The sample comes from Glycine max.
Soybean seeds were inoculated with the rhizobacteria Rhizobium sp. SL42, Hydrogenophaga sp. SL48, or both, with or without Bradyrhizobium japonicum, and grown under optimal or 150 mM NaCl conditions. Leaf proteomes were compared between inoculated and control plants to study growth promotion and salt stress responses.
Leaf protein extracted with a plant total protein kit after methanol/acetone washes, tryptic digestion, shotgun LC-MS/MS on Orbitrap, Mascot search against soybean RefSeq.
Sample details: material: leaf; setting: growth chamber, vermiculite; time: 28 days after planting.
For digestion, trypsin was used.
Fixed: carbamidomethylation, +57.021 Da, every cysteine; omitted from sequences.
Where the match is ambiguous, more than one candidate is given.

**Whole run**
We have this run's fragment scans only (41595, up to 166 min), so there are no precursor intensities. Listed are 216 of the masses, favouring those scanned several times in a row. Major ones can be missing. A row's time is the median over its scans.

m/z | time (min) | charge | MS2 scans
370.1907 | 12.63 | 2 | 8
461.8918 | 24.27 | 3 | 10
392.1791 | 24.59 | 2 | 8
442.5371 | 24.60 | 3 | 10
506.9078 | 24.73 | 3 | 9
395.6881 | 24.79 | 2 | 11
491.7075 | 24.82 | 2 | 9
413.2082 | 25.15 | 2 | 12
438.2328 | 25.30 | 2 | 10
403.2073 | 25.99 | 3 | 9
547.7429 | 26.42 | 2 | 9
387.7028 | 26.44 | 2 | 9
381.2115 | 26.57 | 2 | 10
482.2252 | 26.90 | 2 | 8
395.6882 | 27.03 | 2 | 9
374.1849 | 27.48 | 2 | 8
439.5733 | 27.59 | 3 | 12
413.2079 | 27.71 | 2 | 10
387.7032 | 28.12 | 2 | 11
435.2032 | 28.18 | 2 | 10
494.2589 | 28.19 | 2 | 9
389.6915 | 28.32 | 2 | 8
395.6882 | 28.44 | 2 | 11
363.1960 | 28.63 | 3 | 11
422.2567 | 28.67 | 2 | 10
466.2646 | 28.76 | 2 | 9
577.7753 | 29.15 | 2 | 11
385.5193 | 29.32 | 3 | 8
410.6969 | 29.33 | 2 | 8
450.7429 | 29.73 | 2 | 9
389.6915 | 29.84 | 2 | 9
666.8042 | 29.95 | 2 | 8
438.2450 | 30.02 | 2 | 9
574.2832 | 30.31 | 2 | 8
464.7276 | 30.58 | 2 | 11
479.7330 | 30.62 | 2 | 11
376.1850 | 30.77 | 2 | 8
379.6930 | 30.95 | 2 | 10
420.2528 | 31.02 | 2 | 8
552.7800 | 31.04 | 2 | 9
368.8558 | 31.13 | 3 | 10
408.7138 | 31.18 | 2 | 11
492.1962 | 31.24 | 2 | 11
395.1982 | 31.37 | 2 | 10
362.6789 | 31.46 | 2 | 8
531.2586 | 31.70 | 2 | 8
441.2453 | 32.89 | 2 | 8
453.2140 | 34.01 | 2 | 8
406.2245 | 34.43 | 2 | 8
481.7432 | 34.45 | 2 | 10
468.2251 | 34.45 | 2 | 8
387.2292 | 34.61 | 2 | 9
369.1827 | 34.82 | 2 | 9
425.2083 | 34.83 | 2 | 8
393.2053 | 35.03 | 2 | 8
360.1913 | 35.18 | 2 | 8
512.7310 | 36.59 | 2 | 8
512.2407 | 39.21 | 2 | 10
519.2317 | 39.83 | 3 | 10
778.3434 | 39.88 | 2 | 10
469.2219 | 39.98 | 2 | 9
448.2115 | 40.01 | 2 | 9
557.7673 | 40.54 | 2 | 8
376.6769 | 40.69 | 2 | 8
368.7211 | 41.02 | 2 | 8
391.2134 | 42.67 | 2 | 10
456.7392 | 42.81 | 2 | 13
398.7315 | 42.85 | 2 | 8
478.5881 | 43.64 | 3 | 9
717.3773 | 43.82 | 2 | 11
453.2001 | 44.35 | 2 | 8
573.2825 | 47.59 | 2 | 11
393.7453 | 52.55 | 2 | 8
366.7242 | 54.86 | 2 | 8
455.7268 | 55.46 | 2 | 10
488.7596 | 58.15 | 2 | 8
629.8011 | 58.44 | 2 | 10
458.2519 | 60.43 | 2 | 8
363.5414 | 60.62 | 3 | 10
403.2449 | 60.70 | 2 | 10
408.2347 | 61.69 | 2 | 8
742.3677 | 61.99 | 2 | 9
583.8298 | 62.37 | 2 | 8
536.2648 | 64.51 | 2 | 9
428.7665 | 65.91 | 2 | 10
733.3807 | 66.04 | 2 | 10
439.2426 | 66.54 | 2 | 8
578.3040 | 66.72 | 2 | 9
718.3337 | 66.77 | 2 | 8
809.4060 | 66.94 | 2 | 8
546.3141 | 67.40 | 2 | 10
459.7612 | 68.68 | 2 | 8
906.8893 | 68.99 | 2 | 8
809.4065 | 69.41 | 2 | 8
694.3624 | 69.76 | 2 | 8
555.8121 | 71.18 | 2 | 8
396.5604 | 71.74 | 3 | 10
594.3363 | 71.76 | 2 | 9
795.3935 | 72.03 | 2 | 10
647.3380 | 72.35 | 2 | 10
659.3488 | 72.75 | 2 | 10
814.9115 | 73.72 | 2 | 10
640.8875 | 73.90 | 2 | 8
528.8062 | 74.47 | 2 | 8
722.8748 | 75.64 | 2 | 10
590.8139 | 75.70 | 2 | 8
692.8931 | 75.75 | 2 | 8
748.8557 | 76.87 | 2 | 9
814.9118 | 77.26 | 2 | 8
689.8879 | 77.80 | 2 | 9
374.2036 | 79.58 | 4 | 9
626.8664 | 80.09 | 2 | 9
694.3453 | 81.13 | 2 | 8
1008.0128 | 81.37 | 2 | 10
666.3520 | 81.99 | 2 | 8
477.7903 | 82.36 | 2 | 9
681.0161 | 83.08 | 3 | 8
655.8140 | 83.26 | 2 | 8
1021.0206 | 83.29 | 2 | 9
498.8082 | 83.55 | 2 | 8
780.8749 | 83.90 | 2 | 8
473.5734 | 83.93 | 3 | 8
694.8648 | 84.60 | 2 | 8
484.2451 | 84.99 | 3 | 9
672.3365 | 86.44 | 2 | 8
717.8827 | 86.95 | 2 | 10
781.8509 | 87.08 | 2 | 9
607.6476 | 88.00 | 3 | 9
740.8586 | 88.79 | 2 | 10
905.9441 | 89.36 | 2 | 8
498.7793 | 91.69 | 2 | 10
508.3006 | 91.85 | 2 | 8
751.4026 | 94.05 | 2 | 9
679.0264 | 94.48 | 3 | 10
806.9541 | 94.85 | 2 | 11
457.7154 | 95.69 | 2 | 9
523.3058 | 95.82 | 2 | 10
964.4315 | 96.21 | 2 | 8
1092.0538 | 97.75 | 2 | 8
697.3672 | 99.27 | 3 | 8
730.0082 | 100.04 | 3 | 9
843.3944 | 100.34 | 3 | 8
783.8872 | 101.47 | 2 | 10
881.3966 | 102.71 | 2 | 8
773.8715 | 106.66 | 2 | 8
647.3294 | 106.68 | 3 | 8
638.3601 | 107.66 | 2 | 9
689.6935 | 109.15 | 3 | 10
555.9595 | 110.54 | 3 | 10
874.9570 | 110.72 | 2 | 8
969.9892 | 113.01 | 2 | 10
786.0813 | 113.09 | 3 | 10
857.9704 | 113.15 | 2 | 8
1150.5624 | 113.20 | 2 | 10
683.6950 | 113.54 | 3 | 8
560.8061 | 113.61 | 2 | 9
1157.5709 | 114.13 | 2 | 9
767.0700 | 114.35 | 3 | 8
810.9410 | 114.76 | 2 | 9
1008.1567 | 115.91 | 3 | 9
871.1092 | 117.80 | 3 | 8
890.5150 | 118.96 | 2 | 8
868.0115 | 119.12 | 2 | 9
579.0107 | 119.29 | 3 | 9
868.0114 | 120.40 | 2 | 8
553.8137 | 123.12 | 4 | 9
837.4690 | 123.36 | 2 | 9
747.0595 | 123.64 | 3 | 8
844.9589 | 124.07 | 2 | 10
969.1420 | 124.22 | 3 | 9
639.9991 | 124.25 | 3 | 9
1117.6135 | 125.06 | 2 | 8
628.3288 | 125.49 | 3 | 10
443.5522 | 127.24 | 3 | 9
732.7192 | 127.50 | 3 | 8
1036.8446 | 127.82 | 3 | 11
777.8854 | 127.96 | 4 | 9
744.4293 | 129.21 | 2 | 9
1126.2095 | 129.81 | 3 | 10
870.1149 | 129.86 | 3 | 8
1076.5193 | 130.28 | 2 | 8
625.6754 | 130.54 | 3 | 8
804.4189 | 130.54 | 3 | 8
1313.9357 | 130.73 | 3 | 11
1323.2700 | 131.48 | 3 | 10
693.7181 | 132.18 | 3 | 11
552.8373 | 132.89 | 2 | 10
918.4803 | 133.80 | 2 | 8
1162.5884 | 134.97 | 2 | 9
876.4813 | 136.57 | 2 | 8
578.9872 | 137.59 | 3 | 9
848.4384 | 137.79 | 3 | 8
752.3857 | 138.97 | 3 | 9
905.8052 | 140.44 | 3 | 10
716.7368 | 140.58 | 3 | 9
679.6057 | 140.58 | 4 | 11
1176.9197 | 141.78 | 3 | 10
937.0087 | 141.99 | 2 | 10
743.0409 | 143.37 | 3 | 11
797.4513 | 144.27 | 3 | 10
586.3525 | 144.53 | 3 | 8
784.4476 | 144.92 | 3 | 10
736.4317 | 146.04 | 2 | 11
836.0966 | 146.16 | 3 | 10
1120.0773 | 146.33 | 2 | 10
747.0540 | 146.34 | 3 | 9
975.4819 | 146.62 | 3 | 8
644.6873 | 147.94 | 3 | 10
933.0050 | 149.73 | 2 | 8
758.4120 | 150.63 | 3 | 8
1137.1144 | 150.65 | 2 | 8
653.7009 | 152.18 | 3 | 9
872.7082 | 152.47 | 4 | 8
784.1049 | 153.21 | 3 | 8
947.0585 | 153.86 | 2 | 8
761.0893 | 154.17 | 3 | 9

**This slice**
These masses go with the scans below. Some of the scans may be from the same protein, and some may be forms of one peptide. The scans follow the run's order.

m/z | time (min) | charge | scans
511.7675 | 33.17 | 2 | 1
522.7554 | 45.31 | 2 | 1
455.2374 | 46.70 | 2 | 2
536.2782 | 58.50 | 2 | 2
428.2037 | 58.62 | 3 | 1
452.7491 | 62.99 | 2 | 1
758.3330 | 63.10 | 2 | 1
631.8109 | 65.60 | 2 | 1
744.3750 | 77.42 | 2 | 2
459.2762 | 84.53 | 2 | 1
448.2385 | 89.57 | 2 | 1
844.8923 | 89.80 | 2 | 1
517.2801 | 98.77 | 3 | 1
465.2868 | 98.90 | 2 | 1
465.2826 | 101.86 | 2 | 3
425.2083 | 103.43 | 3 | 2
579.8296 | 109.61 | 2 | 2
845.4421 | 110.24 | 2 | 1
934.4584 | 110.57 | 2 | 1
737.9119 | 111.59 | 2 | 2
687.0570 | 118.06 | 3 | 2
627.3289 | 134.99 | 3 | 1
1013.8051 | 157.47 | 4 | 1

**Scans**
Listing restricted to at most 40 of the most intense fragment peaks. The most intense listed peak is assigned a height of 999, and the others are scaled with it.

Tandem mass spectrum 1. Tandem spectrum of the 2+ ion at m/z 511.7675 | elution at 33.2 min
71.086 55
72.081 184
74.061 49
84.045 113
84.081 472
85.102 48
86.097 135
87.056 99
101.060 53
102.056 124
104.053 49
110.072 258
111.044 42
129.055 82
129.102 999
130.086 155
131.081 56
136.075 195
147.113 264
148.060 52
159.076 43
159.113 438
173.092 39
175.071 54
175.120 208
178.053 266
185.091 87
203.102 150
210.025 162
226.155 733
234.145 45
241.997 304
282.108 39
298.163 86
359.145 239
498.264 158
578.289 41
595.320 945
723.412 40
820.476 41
Potential peptides:
- DSPKPPPER (prob. 99%)
Protein: Probable 6-phosphogluconolactonase (LOC100794078, I1JYL3)
Marked peaks: imm E-H2O = 84.05, imm K-NH3 = 84.08, imm E = 102.06, a2 = 175.07, y1 = 175.12, b3-H2O = 282.11, y5++ = 298.16, y4 = 498.26, y5-NH3 = 578.29, y5 = 595.32, y6 = 723.41, y7 = 820.48

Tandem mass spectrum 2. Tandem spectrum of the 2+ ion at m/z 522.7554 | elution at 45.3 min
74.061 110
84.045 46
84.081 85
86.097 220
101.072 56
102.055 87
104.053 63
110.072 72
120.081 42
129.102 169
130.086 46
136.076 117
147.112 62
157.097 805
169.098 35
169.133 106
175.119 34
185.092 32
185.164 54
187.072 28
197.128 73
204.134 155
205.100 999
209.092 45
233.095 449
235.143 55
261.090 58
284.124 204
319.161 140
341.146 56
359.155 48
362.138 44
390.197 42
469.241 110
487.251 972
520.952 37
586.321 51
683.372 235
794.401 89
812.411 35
Potential peptides:
- TMEPVPADGK (prob. 99%)
Protein: Acetate/butyrate--CoA ligase AAE7, peroxisomal (LOC100811706, A0A0R0JEV3)
Marked peaks: a1 = 74.06, imm E-H2O = 84.05, imm K-NH3 = 84.08, imm E = 102.06, imm M = 104.05, y1-H2O = 129.10, y1-NH3 = 130.09, y1 = 147.11, int(PA) = 169.10, int(PV-CO) = 169.13, int(AD) = 187.07, int(PV) = 197.13, y2 = 204.13, a2 = 205.10, b2 = 233.10, int(ME) = 261.09, int(PAD) = 284.12, y3 = 319.16, int(PADG) = 341.15, b3 = 362.14, y4 = 390.20, y5-H2O = 469.24, y5 = 487.25, y6 = 586.32, y7 = 683.37, y8-H2O = 794.40, y8 = 812.41

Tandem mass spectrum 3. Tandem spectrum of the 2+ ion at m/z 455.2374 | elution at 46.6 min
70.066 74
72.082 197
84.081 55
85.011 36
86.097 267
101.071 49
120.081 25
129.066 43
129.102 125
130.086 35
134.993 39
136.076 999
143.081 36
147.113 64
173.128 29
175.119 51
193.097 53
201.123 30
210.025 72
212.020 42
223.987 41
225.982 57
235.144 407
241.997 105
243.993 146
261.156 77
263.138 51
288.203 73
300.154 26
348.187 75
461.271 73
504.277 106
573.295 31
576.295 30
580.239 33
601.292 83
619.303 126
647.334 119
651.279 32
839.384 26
Potential peptides:
- YVADLSNK (prob. 99%)
Protein: Probable 6-phosphogluconolactonase (LOC100794078, I1JYL3)
Marked peaks: imm V = 72.08, imm K-NH3 = 84.08, imm L/I = 86.10, y1-H2O = 129.10, y1-NH3 = 130.09, imm Y = 136.08, y1 = 147.11, int(LS-CO) = 173.13, int(LS) = 201.12, a2 = 235.14, y2 = 261.16, b2 = 263.14, int(ADL) = 300.15, y3 = 348.19, y4 = 461.27, y5 = 576.30, y6 = 647.33

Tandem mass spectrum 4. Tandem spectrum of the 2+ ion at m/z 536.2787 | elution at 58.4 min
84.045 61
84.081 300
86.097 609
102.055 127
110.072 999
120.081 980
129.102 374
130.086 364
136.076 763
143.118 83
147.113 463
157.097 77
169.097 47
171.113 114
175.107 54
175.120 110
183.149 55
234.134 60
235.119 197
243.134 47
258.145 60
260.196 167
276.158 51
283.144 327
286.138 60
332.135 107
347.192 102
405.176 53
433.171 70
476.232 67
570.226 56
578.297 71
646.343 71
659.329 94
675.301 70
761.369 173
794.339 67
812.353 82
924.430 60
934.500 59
Potential peptides:
- HPDGYIEIK (prob. 85%)
- HPDGYIELK (prob. 10%)
Protein: Acetate/butyrate--CoA ligase AAE7, peroxisomal (LOC100811706, A0A0R0JEV3)
Marked peaks (best match): imm E-H2O = 84.05, imm K-NH3 = 84.08, imm L/I = 86.10, imm E = 102.06, imm H = 110.07, y1-H2O = 129.10, y1-NH3 = 130.09, imm Y = 136.08, y1 = 147.11, b2 = 235.12, int(IE) = 243.13, y2 = 260.20, b3-H2O = 332.14, int(PDGY) = 433.17, b5 = 570.23, int(PDGYIE) = 675.30, b7-H2O = 794.34, b7 = 812.35, y8 = 934.50
Further peaks fit a co-eluting peptide: FYDAVEAEK/2 at m/z 536.26, with y3 = 347.19, y4 = 476.23, y6 = 646.34, y7 = 761.37, y8 = 924.43

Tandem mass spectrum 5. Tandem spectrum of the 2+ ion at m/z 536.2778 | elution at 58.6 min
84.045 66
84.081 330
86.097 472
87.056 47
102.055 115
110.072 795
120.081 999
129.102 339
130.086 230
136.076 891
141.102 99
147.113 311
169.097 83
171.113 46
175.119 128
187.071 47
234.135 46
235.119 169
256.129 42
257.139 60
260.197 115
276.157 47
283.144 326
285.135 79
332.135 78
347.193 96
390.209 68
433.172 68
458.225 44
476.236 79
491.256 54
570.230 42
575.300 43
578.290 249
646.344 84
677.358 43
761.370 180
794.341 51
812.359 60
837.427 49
The same precursor as scan 4 and at about the same time. The peaks in common include that scan's b2, b5, b7, y1 and y2.
Potential peptides:
- HPDGYIEIK (prob. 85%)
- HPDGYIELK (prob. 10%)
Protein: Acetate/butyrate--CoA ligase AAE7, peroxisomal (LOC100811706, A0A0R0JEV3)
Marked peaks (best match): imm E-H2O = 84.05, imm K-NH3 = 84.08, imm L/I = 86.10, imm E = 102.06, imm H = 110.07, y1-H2O = 129.10, y1-NH3 = 130.09, imm Y = 136.08, y1 = 147.11, b2 = 235.12, y2 = 260.20, b3-H2O = 332.14, int(PDGY) = 433.17, b5 = 570.23, b7-H2O = 794.34, b7 = 812.36
Further peaks fit a co-eluting peptide: FYDAVEAEK/2 at m/z 536.26, with y2 = 276.16, y3 = 347.19, y4 = 476.24, y5 = 575.30, y6 = 646.34, y7 = 761.37

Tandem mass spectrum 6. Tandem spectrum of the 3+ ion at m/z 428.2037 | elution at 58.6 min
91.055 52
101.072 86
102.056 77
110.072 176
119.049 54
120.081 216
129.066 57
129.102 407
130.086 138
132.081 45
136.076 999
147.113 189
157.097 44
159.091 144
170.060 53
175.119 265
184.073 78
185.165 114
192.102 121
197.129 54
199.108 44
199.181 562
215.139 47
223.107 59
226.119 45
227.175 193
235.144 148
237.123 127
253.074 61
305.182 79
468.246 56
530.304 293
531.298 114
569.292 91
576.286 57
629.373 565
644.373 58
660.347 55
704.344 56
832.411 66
Potential peptides:
- YTWQQTYHR (prob. 98%)
Protein: Acetate/butyrate--CoA ligase AAE7, peroxisomal (LOC100811706, A0A0R0JEV3)
Marked peaks: imm Q = 101.07, imm H = 110.07, imm Y = 136.08, imm W = 159.09, y1 = 175.12, a2 = 237.12, y4 = 576.29, y5 = 704.34, y6 = 832.41

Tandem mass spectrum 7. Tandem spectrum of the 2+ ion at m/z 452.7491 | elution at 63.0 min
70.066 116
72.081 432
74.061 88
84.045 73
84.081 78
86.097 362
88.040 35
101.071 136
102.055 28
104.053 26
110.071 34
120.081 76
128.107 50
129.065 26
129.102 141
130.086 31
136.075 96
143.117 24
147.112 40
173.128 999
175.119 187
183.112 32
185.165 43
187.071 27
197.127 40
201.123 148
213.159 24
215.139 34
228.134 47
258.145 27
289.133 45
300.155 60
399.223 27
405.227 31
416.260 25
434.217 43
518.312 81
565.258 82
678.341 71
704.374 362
Potential peptides:
- TVGEIVMR (prob. 99%)
Protein: Acetate/butyrate--CoA ligase AAE7, peroxisomal (LOC100811706, A0A0R0JEV3)
Marked peaks: imm V = 72.08, a1 = 74.06, imm E-H2O = 84.05, imm L/I = 86.10, imm E = 102.06, imm M = 104.05, a2 = 173.13, y1 = 175.12, b2-H2O = 183.11, int(IV-CO) = 185.17, int(GE) = 187.07, b2 = 201.12, int(IV) = 213.16, b3 = 258.15, y2-NH3 = 289.13, int(GEI) = 300.16, int(VGEI) = 399.22, y3 = 405.23, y4 = 518.31, y6 = 704.37

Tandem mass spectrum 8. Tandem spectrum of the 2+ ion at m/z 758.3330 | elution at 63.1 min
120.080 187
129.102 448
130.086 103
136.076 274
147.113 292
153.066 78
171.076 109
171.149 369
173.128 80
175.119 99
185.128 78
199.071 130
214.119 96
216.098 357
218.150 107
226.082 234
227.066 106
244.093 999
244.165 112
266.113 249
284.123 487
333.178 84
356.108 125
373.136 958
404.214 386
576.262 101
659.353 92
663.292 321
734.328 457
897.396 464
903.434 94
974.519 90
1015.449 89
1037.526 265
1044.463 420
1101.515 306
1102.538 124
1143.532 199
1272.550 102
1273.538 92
Potential peptides:
- NEEVFYASGDAGEK (prob. 99%)
Protein: Cyclin delta-3 (LOC100809304, I1LHC6)
Marked peaks: imm F = 120.08, y1-H2O = 129.10, y1-NH3 = 130.09, imm Y = 136.08, y1 = 147.11, a2 = 216.10, b2-H2O = 226.08, b2-NH3 = 227.07, b2 = 244.09, y3 = 333.18, b3-NH3 = 356.11, b3 = 373.14, y4 = 404.21, y6 = 576.26, y7 = 663.29, y8 = 734.33, y9 = 897.40, y10 = 1044.46, y11 = 1143.53

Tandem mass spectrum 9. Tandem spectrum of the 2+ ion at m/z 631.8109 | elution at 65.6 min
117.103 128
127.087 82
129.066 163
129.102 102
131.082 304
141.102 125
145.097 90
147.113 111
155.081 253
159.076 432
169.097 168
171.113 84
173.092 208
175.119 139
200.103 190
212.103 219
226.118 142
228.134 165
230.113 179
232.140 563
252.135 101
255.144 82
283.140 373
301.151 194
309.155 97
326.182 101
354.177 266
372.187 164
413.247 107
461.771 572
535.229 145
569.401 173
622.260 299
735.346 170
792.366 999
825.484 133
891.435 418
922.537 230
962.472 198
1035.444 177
Potential peptides:
- AGATAVGLSGMDGR (prob. 99%)
Protein: acetylglutamate kinase (LOC100814183, I1K925)
Marked peaks: b2 = 129.07, int(AT-CO) = 145.10, int(AT-H2O) = 155.08, int(AV) = 171.11, int(AT) = 173.09, y1 = 175.12, b3 = 200.10, int(GAT-H2O) = 212.10, int(AVG) = 228.13, int(GAT) = 230.11, y2 = 232.14, b4-H2O = 283.14, b4 = 301.15, b5-H2O = 354.18, b5 = 372.19, y5 = 535.23, y6 = 622.26, y7 = 735.35, y8 = 792.37, y9 = 891.44, y10 = 962.47

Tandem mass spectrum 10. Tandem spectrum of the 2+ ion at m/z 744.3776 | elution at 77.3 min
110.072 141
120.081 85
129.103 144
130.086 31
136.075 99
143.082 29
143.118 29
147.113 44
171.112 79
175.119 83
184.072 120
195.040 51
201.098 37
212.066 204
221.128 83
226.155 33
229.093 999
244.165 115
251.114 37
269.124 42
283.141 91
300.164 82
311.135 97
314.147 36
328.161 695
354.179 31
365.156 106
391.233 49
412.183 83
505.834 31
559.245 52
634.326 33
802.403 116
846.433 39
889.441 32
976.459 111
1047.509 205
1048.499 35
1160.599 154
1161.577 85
Potential peptides:
- NNVIASSPANEFPK (prob. 99%)
Protein: Probable 6-phosphogluconolactonase (LOC100794078, I1JYL3)
Marked peaks: imm F = 120.08, y1-H2O = 129.10, y1-NH3 = 130.09, y1 = 147.11, a2 = 201.10, b2-NH3 = 212.07, y2-H2O = 226.16, b2 = 229.09, y2 = 244.17, int(PAN) = 283.14, a3 = 300.16, b3-NH3 = 311.14, b3 = 328.16, y3 = 391.23, int(PANE) = 412.18, y7 = 802.40, y8 = 889.44, y10 = 1047.51, y11 = 1160.60

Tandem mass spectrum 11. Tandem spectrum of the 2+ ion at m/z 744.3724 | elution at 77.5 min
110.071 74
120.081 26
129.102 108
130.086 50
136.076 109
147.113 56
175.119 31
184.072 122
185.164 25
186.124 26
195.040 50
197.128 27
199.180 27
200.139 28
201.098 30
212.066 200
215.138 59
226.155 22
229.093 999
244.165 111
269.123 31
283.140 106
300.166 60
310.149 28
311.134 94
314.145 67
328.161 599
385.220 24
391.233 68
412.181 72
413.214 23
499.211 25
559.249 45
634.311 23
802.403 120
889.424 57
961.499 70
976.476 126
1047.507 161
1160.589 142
The same precursor as scan 10 and at about the same time. The peaks in common include scan 10's b2, b3, y1, y2, y3, y7, y10 and y11.
Potential peptides:
- NNVIASSPANEFPK (prob. 99%)
Protein: Probable 6-phosphogluconolactonase (LOC100794078, I1JYL3)
Marked peaks: imm F = 120.08, y1-H2O = 129.10, y1-NH3 = 130.09, y1 = 147.11, a2 = 201.10, b2-NH3 = 212.07, y2-H2O = 226.16, b2 = 229.09, y2 = 244.17, int(PAN) = 283.14, a3 = 300.17, b3-H2O = 310.15, b3-NH3 = 311.13, b3 = 328.16, y3 = 391.23, int(PANE) = 412.18, int(PANEF) = 559.25, y5 = 634.31, y7 = 802.40, y9 = 976.48, y10 = 1047.51, y11 = 1160.59

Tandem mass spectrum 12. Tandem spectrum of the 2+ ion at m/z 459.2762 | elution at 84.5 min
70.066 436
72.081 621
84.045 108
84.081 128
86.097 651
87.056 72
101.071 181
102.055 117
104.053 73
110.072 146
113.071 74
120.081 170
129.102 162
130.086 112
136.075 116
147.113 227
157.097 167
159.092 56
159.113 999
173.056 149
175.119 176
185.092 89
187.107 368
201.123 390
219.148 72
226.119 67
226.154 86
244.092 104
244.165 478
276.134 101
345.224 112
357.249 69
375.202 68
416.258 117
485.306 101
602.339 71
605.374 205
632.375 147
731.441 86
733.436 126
Potential peptides:
- SVVFGALPK (prob. 99%)
Protein: Acetate/butyrate--CoA ligase AAE7, peroxisomal (LOC100811706, A0A0R0JEV3)
Marked peaks: imm P = 70.07, imm V = 72.08, imm K-NH3 = 84.08, imm L/I = 86.10, imm F = 120.08, y1-H2O = 129.10, y1-NH3 = 130.09, y1 = 147.11, a2 = 159.11, b2 = 187.11, y2-H2O = 226.15, y2 = 244.17, int(FGA) = 276.13, y3 = 357.25, int(VFGA) = 375.20, y5 = 485.31, y6 = 632.38, y7 = 731.44

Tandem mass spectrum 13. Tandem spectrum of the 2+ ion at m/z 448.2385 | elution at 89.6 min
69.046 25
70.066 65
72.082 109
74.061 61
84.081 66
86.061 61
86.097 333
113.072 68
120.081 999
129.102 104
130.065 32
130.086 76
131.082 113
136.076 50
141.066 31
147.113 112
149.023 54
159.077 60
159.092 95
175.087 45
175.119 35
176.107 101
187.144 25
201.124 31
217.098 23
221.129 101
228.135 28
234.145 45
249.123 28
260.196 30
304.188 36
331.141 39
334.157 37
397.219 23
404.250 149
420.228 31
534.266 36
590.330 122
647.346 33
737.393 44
Potential peptides:
- GTFWGSIK (prob. 99%)
Protein: Photosynthetic NDH subunit of subcomplex B 5, chloroplastic (LOC100500600, I1L7B8)
Marked peaks: imm T = 74.06, imm K-NH3 = 84.08, imm L/I = 86.10, imm F = 120.08, y1-H2O = 129.10, y1-NH3 = 130.09, a2 = 131.08, b2-H2O = 141.07, y1 = 147.11, b2 = 159.08, imm W = 159.09, int(SI) = 201.12, int(TF-CO) = 221.13, int(TF) = 249.12, y2 = 260.20, int(WGS) = 331.14, int(FW) = 334.16, y4 = 404.25, y5 = 590.33, y6 = 737.39

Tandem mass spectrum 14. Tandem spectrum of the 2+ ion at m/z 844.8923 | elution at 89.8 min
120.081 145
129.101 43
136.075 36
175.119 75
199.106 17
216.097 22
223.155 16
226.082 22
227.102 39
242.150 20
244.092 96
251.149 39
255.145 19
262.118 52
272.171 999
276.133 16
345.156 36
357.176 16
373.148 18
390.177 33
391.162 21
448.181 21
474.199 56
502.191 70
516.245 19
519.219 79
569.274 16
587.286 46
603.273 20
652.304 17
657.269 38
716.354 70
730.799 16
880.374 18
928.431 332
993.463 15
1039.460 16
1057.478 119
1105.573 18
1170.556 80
Potential peptides:
- AGFNEIEPDLSEDPR (prob. 99%)
Protein: Photosynthetic NDH subunit of subcomplex B 5, chloroplastic (LOC100500600, I1L7B8)
Marked peaks: imm F = 120.08, y1 = 175.12, int(EP-CO) = 199.11, int(NE-CO) = 216.10, int(NE-H2O) = 226.08, int(EP) = 227.10, int(NE) = 244.09, y2-NH3 = 255.15, int(FN) = 262.12, y2 = 272.17, b3 = 276.13, int(NEI) = 357.18, b4-NH3 = 373.15, b4 = 390.18, int(FNE) = 391.16, int(GFNE) = 448.18, b5-NH3 = 502.19, y4 = 516.25, b5 = 519.22, y5 = 603.27, int(PDLSED) = 657.27, y6 = 716.35, y8 = 928.43, y9-H2O = 1039.46, y9 = 1057.48, y10 = 1170.56

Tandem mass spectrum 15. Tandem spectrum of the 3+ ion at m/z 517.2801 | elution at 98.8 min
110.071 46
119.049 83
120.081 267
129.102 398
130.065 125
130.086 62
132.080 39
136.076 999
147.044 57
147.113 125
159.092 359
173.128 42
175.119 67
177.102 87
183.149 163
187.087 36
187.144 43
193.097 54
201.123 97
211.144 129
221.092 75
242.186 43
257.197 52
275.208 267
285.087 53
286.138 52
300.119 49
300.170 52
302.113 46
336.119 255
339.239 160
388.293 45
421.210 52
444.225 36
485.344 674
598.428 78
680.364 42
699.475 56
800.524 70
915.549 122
Potential peptides:
- YGDLWDTTIPIKK (prob. 99%)
Protein: Photosynthetic NDH subunit of subcomplex B 5, chloroplastic (LOC100500600, I1L7B8)
Marked peaks: y1-H2O = 129.10, y1-NH3 = 130.09, imm Y = 136.08, y1 = 147.11, imm W = 159.09, int(IP-CO) = 183.15, a2 = 193.10, int(IP) = 211.14, b2 = 221.09, int(IK) = 242.19, y2-H2O = 257.20, y2 = 275.21, int(GDL) = 286.14, int(LW) = 300.17, int(WD) = 302.11, b3 = 336.12, int(PIK) = 339.24, y3 = 388.29, y4 = 485.34, y5 = 598.43, y6 = 699.48, y7 = 800.52, y8 = 915.55

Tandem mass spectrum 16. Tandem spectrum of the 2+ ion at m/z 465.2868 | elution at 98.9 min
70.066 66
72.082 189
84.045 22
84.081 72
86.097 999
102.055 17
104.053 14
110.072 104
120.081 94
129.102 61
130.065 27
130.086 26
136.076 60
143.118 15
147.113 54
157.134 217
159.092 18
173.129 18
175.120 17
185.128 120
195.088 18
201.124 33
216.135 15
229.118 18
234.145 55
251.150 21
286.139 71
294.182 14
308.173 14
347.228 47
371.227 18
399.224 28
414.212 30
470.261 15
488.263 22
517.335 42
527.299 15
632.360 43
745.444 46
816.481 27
Potential peptides:
- LALDGLLSK (prob. 99%)
Protein: Probable 6-phosphogluconolactonase (LOC100794078, I1JYL3)
Marked peaks: imm K-NH3 = 84.08, imm L/I = 86.10, y1-H2O = 129.10, y1-NH3 = 130.09, y1 = 147.11, a2 = 157.13, int(LS-CO) = 173.13, b2 = 185.13, int(LS) = 201.12, y2-H2O = 216.14, int(LD) = 229.12, y2 = 234.15, int(LDG) = 286.14, y6-NH3++ = 308.17, y3 = 347.23, int(GLLS) = 371.23, int(LDGL) = 399.22, b5 = 470.26, y5 = 517.34, y6 = 632.36, y7 = 745.44, y8 = 816.48

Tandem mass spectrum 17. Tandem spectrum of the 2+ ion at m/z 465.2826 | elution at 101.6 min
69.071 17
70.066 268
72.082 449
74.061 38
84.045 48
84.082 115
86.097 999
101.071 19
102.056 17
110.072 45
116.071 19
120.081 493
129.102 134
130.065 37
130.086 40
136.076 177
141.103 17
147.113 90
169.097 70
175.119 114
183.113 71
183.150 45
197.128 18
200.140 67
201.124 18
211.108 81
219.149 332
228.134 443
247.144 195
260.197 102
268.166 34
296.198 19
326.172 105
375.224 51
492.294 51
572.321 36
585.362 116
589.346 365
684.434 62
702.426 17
Potential peptides:
- LNIPAVFR (prob. 98%)
Protein: acetylglutamate kinase (LOC100814183, I1K925)
Marked peaks: imm P = 70.07, imm V = 72.08, imm L/I = 86.10, imm F = 120.08, int(PA-CO) = 141.10, int(PA) = 169.10, y1 = 175.12, a2 = 200.14, b2-NH3 = 211.11, int(VF-CO) = 219.15, b2 = 228.13, int(VF) = 247.14, int(PAV) = 268.17, y4 = 492.29, y5-NH3 = 572.32, y5 = 589.35, y6 = 702.43

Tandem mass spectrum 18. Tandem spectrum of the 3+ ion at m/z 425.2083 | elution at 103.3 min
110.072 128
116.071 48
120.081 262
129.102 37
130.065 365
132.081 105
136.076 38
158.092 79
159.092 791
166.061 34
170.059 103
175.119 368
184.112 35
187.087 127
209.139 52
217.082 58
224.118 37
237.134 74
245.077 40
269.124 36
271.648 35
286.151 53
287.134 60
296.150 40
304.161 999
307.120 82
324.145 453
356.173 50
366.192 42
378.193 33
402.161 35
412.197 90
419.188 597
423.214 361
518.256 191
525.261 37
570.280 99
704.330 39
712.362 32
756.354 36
Potential peptides:
- WHVFWVDER (prob. 99%)
Protein: Probable 6-phosphogluconolactonase (LOC100794078, I1JYL3)
Marked peaks: imm H = 110.07, imm F = 120.08, y1-NH3 = 158.09, imm W = 159.09, y1 = 175.12, int(HV-CO) = 209.14, int(DE-CO) = 217.08, int(HV) = 237.13, int(DE) = 245.08, y2-H2O = 286.15, y2-NH3 = 287.13, a2 = 296.15, y2 = 304.16, b2 = 324.15, y3-NH3 = 402.16, y3 = 419.19, b3 = 423.21, y4 = 518.26, b4 = 570.28, y5 = 704.33, b5 = 756.35

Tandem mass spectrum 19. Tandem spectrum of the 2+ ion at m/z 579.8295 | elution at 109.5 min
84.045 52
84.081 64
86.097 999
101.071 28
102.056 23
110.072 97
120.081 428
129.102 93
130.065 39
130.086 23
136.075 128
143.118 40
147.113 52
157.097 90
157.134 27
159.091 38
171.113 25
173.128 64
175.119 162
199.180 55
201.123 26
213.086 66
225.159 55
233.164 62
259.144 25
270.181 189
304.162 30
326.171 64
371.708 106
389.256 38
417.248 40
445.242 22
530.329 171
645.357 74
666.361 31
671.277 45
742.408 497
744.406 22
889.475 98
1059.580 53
Potential peptides:
- VGLFPDIIER (prob. 99%)
Protein: Cyclin delta-3 (LOC100809304, I1LHC6)
Marked peaks: imm E-H2O = 84.05, imm L/I = 86.10, imm E = 102.06, imm F = 120.08, a2 = 129.10, int(GL-CO) = 143.12, b2 = 157.10, int(GL) = 171.11, y1 = 175.12, int(PD) = 213.09, b3 = 270.18, y2 = 304.16, int(PDI) = 326.17, y6++ = 371.71, a4 = 389.26, b4 = 417.25, y7++ = 445.24, y4 = 530.33, y5 = 645.36, b7 = 742.41, y7 = 889.48, y9 = 1059.58

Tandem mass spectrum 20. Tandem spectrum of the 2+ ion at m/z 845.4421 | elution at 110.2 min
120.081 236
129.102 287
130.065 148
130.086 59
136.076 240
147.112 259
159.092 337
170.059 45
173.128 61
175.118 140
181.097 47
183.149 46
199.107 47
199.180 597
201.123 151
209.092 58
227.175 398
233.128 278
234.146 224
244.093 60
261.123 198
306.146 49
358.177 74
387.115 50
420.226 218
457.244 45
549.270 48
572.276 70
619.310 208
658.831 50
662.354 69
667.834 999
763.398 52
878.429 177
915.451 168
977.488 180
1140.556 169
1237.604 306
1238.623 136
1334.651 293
Potential peptides:
- LLEPPYVDTLEWSK (prob. 99%)
Protein: Probable 6-phosphogluconolactonase (LOC100794078, I1JYL3)
Marked peaks: y1-H2O = 129.10, y1-NH3 = 130.09, imm Y = 136.08, y1 = 147.11, imm W = 159.09, a2 = 199.18, b2 = 227.18, int(PY-CO) = 233.13, y2 = 234.15, int(PY) = 261.12, int(PPY) = 358.18, y3 = 420.23, int(PPYV) = 457.24, y4 = 549.27, y10++ = 619.31, y11-H2O++ = 658.83, y5 = 662.35, y11++ = 667.83, y6 = 763.40, y7 = 878.43, y8 = 977.49, y9 = 1140.56, y10 = 1237.60, y11 = 1334.65

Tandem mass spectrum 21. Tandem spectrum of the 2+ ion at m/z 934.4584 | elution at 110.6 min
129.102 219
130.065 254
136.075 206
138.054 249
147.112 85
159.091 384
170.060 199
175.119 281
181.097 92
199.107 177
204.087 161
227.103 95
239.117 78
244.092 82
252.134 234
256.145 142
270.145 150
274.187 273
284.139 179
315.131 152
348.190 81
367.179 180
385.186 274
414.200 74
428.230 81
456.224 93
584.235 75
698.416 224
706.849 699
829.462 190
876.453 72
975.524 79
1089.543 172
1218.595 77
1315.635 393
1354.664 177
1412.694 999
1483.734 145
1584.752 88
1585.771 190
Potential peptides:
- WPTAPPEMEMPVVEVR (prob. 99%)
Protein: Cyclin delta-3 (LOC100809304, I1LHC6)
Marked peaks: imm W = 159.09, y1 = 175.12, int(PT-H2O) = 181.10, int(PT) = 199.11, int(PE) = 227.10, int(PTA-H2O) = 252.13, a2 = 256.15, int(PTA) = 270.15, y2 = 274.19, b2 = 284.14, b3-H2O = 367.18, b3 = 385.19, a4 = 428.23, b4 = 456.22, int(PPEME) = 584.24, y6 = 698.42, y12++ = 706.85, y7 = 829.46, y9 = 1089.54, y10 = 1218.60, y11 = 1315.64, y12 = 1412.69, y13 = 1483.73

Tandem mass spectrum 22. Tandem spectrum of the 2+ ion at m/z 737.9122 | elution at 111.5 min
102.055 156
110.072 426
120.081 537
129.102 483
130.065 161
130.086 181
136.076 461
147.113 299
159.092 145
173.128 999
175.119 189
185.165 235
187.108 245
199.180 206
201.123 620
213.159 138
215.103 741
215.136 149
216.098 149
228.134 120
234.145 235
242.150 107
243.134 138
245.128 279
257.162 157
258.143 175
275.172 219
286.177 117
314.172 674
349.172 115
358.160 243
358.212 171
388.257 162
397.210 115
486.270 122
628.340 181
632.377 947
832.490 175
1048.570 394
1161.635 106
Potential peptides:
- VDVLSESLPFIQK (prob. 99%)
Protein: acetylglutamate kinase (LOC100814183, I1K925)
Marked peaks: imm E = 102.06, imm F = 120.08, y1-H2O = 129.10, y1-NH3 = 130.09, y1 = 147.11, int(LS-CO) = 173.13, int(VL-CO) = 185.17, a2 = 187.11, int(LS) = 201.12, int(VL) = 213.16, b2 = 215.10, int(IQ) = 242.15, int(PF) = 245.13, y2-H2O = 257.16, y2-NH3 = 258.14, y2 = 275.17, a3 = 286.18, b3 = 314.17, int(LPF) = 358.21, y3 = 388.26, int(PFIQ) = 486.27, y5 = 632.38, y7 = 832.49, y9 = 1048.57, y10 = 1161.64

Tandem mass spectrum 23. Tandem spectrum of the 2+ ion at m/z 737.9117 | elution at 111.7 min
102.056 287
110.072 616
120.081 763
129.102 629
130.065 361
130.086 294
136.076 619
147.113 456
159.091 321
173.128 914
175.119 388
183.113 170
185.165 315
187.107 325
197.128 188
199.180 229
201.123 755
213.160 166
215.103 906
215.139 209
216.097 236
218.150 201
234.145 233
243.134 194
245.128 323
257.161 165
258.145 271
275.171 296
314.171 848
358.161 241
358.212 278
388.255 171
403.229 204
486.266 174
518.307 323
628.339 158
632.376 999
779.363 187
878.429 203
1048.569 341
Same precursor as scan 22 and at about the same time. Recurring here: scan 22's b2, b3, y1, y2, y3, y5 and y9.
Potential peptides:
- VDVLSESLPFIQK (prob. 99%)
Protein: acetylglutamate kinase (LOC100814183, I1K925)
Marked peaks: imm E = 102.06, imm F = 120.08, y1-H2O = 129.10, y1-NH3 = 130.09, y1 = 147.11, int(LS-CO) = 173.13, int(LS-H2O) = 183.11, int(VL-CO) = 185.17, a2 = 187.11, int(LS) = 201.12, int(VL) = 213.16, b2 = 215.10, int(PF) = 245.13, y2-H2O = 257.16, y2-NH3 = 258.15, y2 = 275.17, b3 = 314.17, int(LPF) = 358.21, y3 = 388.26, y5 = 632.38, y9 = 1048.57

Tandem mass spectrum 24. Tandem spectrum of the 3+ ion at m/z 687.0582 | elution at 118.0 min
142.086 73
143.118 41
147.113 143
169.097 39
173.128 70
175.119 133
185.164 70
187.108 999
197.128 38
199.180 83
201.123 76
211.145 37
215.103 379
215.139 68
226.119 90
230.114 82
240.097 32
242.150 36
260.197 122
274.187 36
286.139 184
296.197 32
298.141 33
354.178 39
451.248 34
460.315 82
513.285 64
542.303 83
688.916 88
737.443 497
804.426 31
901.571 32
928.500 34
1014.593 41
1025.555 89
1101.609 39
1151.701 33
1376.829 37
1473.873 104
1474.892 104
Potential peptides:
- DVAATQPPQHLSQLLSILK (prob. 99%)
Protein: Cyclin delta-3 (LOC100809304, I1LHC6)
Marked peaks: y1 = 147.11, int(LS-CO) = 173.13, a2 = 187.11, int(LS) = 201.12, b2 = 215.10, int(QP) = 226.12, int(TQ) = 230.11, int(QL) = 242.15, y2 = 260.20, b3 = 286.14, y4 = 460.32, y12++ = 688.92, y13++ = 737.44, y8 = 901.57, y10 = 1151.70, y12 = 1376.83, y13 = 1473.87

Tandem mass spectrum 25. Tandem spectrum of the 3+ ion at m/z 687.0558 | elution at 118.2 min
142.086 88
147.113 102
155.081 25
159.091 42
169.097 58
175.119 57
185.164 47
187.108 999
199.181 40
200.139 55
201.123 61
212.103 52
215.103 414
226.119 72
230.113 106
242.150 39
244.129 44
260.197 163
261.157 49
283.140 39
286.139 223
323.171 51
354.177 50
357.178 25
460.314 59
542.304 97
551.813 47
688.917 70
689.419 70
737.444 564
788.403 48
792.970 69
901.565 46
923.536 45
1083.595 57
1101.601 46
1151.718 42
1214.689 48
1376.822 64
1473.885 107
The same precursor as scan 24 and at about the same time. The peaks in common include scan 24's y2, y4, y8, y10, y12, y12++, y13 and y13++.
Potential peptides:
- DVAATQPPQHLSQLLSILK (prob. 99%)
Protein: Cyclin delta-3 (LOC100809304, I1LHC6)
Marked peaks: y1 = 147.11, a2 = 187.11, int(LS) = 201.12, int(TQ-H2O) = 212.10, b2 = 215.10, int(QP) = 226.12, int(TQ) = 230.11, int(QL) = 242.15, int(AAT) = 244.13, y2 = 260.20, b3 = 286.14, int(QPP) = 323.17, b4 = 357.18, y4 = 460.31, y12++ = 688.92, y12++ isotope = 689.42, y13++ = 737.44, y8 = 901.57, y10 = 1151.72, y12 = 1376.82, y13 = 1473.89

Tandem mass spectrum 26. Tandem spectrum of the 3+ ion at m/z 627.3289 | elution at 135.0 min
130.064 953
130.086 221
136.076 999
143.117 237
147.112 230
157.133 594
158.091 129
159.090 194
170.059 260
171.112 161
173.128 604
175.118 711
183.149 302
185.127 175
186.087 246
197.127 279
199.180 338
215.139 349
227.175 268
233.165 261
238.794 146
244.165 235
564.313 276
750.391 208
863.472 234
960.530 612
Potential peptides:
- NAANYTALTPLWFLER (prob. 90%)
Protein: Acetate/butyrate--CoA ligase AAE7, peroxisomal (LOC100811706, A0A0R0JEV3)
Marked peaks: imm Y = 136.08, a2 = 158.09, imm W = 159.09, y1 = 175.12, b2 = 186.09, y4 = 564.31, y5 = 750.39, y6 = 863.47, y7 = 960.53

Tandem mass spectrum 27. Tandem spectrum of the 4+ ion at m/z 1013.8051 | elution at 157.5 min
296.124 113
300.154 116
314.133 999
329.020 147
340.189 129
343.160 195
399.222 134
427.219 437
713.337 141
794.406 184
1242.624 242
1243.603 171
Potential peptides:
- SPELQASVINDLVLLSCVGLRPVLVHGGGPEINSWLGR (prob. 60%)
Protein: acetylglutamate kinase (LOC100814183, I1K925), if the peptide is right
Marked peaks: b3-H2O = 296.12, b3 = 314.13, int(PEL) = 340.19, int(IND) = 343.16, a4 = 399.22, b4 = 427.22, b7 = 713.34, b8-H2O = 794.41, y12 = 1242.62

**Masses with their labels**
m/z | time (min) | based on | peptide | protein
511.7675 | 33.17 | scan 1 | DSPKPPPER | Probable 6-phosphogluconolactonase (I1JYL3)
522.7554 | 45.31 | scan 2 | TMEPVPADGK | Acetate/butyrate--CoA ligase AAE7, peroxisomal (A0A0R0JEV3)
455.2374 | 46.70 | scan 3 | YVADLSNK | Probable 6-phosphogluconolactonase (I1JYL3)
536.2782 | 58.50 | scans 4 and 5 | HPDGYIEIK | Acetate/butyrate--CoA ligase AAE7, peroxisomal (A0A0R0JEV3)
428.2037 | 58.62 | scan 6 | YTWQQTYHR | Acetate/butyrate--CoA ligase AAE7, peroxisomal (A0A0R0JEV3)
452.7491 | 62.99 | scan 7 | TVGEIVMR | Acetate/butyrate--CoA ligase AAE7, peroxisomal (A0A0R0JEV3)
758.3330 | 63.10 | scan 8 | NEEVFYASGDAGEK | Cyclin delta-3 (I1LHC6)
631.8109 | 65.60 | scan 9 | AGATAVGLSGMDGR | acetylglutamate kinase (I1K925)
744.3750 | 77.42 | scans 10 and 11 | NNVIASSPANEFPK | Probable 6-phosphogluconolactonase (I1JYL3)
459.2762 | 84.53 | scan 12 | SVVFGALPK | Acetate/butyrate--CoA ligase AAE7, peroxisomal (A0A0R0JEV3)
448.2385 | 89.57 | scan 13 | GTFWGSIK | Photosynthetic NDH subunit of subcomplex B 5, chloroplastic (I1L7B8)
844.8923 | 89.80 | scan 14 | AGFNEIEPDLSEDPR | Photosynthetic NDH subunit of subcomplex B 5, chloroplastic (I1L7B8)
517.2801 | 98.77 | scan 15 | YGDLWDTTIPIKK | Photosynthetic NDH subunit of subcomplex B 5, chloroplastic (I1L7B8)
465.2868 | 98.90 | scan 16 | LALDGLLSK | Probable 6-phosphogluconolactonase (I1JYL3)
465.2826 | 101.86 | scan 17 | LNIPAVFR | acetylglutamate kinase (I1K925)
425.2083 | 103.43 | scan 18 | WHVFWVDER | Probable 6-phosphogluconolactonase (I1JYL3)
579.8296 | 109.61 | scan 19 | VGLFPDIIER | Cyclin delta-3 (I1LHC6)
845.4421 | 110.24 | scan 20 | LLEPPYVDTLEWSK | Probable 6-phosphogluconolactonase (I1JYL3)
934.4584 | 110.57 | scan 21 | WPTAPPEMEMPVVEVR | Cyclin delta-3 (I1LHC6)
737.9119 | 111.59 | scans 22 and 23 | VDVLSESLPFIQK | acetylglutamate kinase (I1K925)
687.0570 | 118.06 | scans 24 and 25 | DVAATQPPQHLSQLLSILK | Cyclin delta-3 (I1LHC6)
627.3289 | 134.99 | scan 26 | NAANYTALTPLWFLER | Acetate/butyrate--CoA ligase AAE7, peroxisomal (A0A0R0JEV3)
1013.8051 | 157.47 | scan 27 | SPELQASVINDLVLLSCVGLRPVLVHGGGPEINSWLGR (uncertain) | acetylglutamate kinase (I1K925), if the peptide is right

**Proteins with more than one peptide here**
- Scans 1, 3, 10, 11, 16, 18 and 20: 6 peptides of Probable 6-phosphogluconolactonase (LOC100794078, I1JYL3). These scans cover residues 80-87, 111-133, 146-154, 188-201 and 237-245 of its 308 residues.
- Scans 2, 4, 5, 6, 7, 12 and 26: 6 peptides of Acetate/butyrate--CoA ligase AAE7, peroxisomal (LOC100811706, A0A0R0JEV3). These scans cover residues 15-30, 48-56, 392-409, 442-450 and 534-542 of its 568 residues.
- Scans 8, 19, 21, 24 and 25: 4 peptides of Cyclin delta-3 (LOC100809304, I1LHC6). These scans cover residues 48-66, 102-117, 148-161 and 184-193 of its 346 residues.
- Scans 9, 17, 22 and 23: 3 peptides of acetylglutamate kinase (LOC100814183, I1K925). These scans cover residues 66-78, 133-140 and 173-186 of its 343 residues. Scan 27 may belong here too.
- Scans 13, 14 and 15: 3 peptides of Photosynthetic NDH subunit of subcomplex B 5, chloroplastic (LOC100500600, I1L7B8). These scans cover residues 45-59, 90-97 and 190-202 of its 208 residues.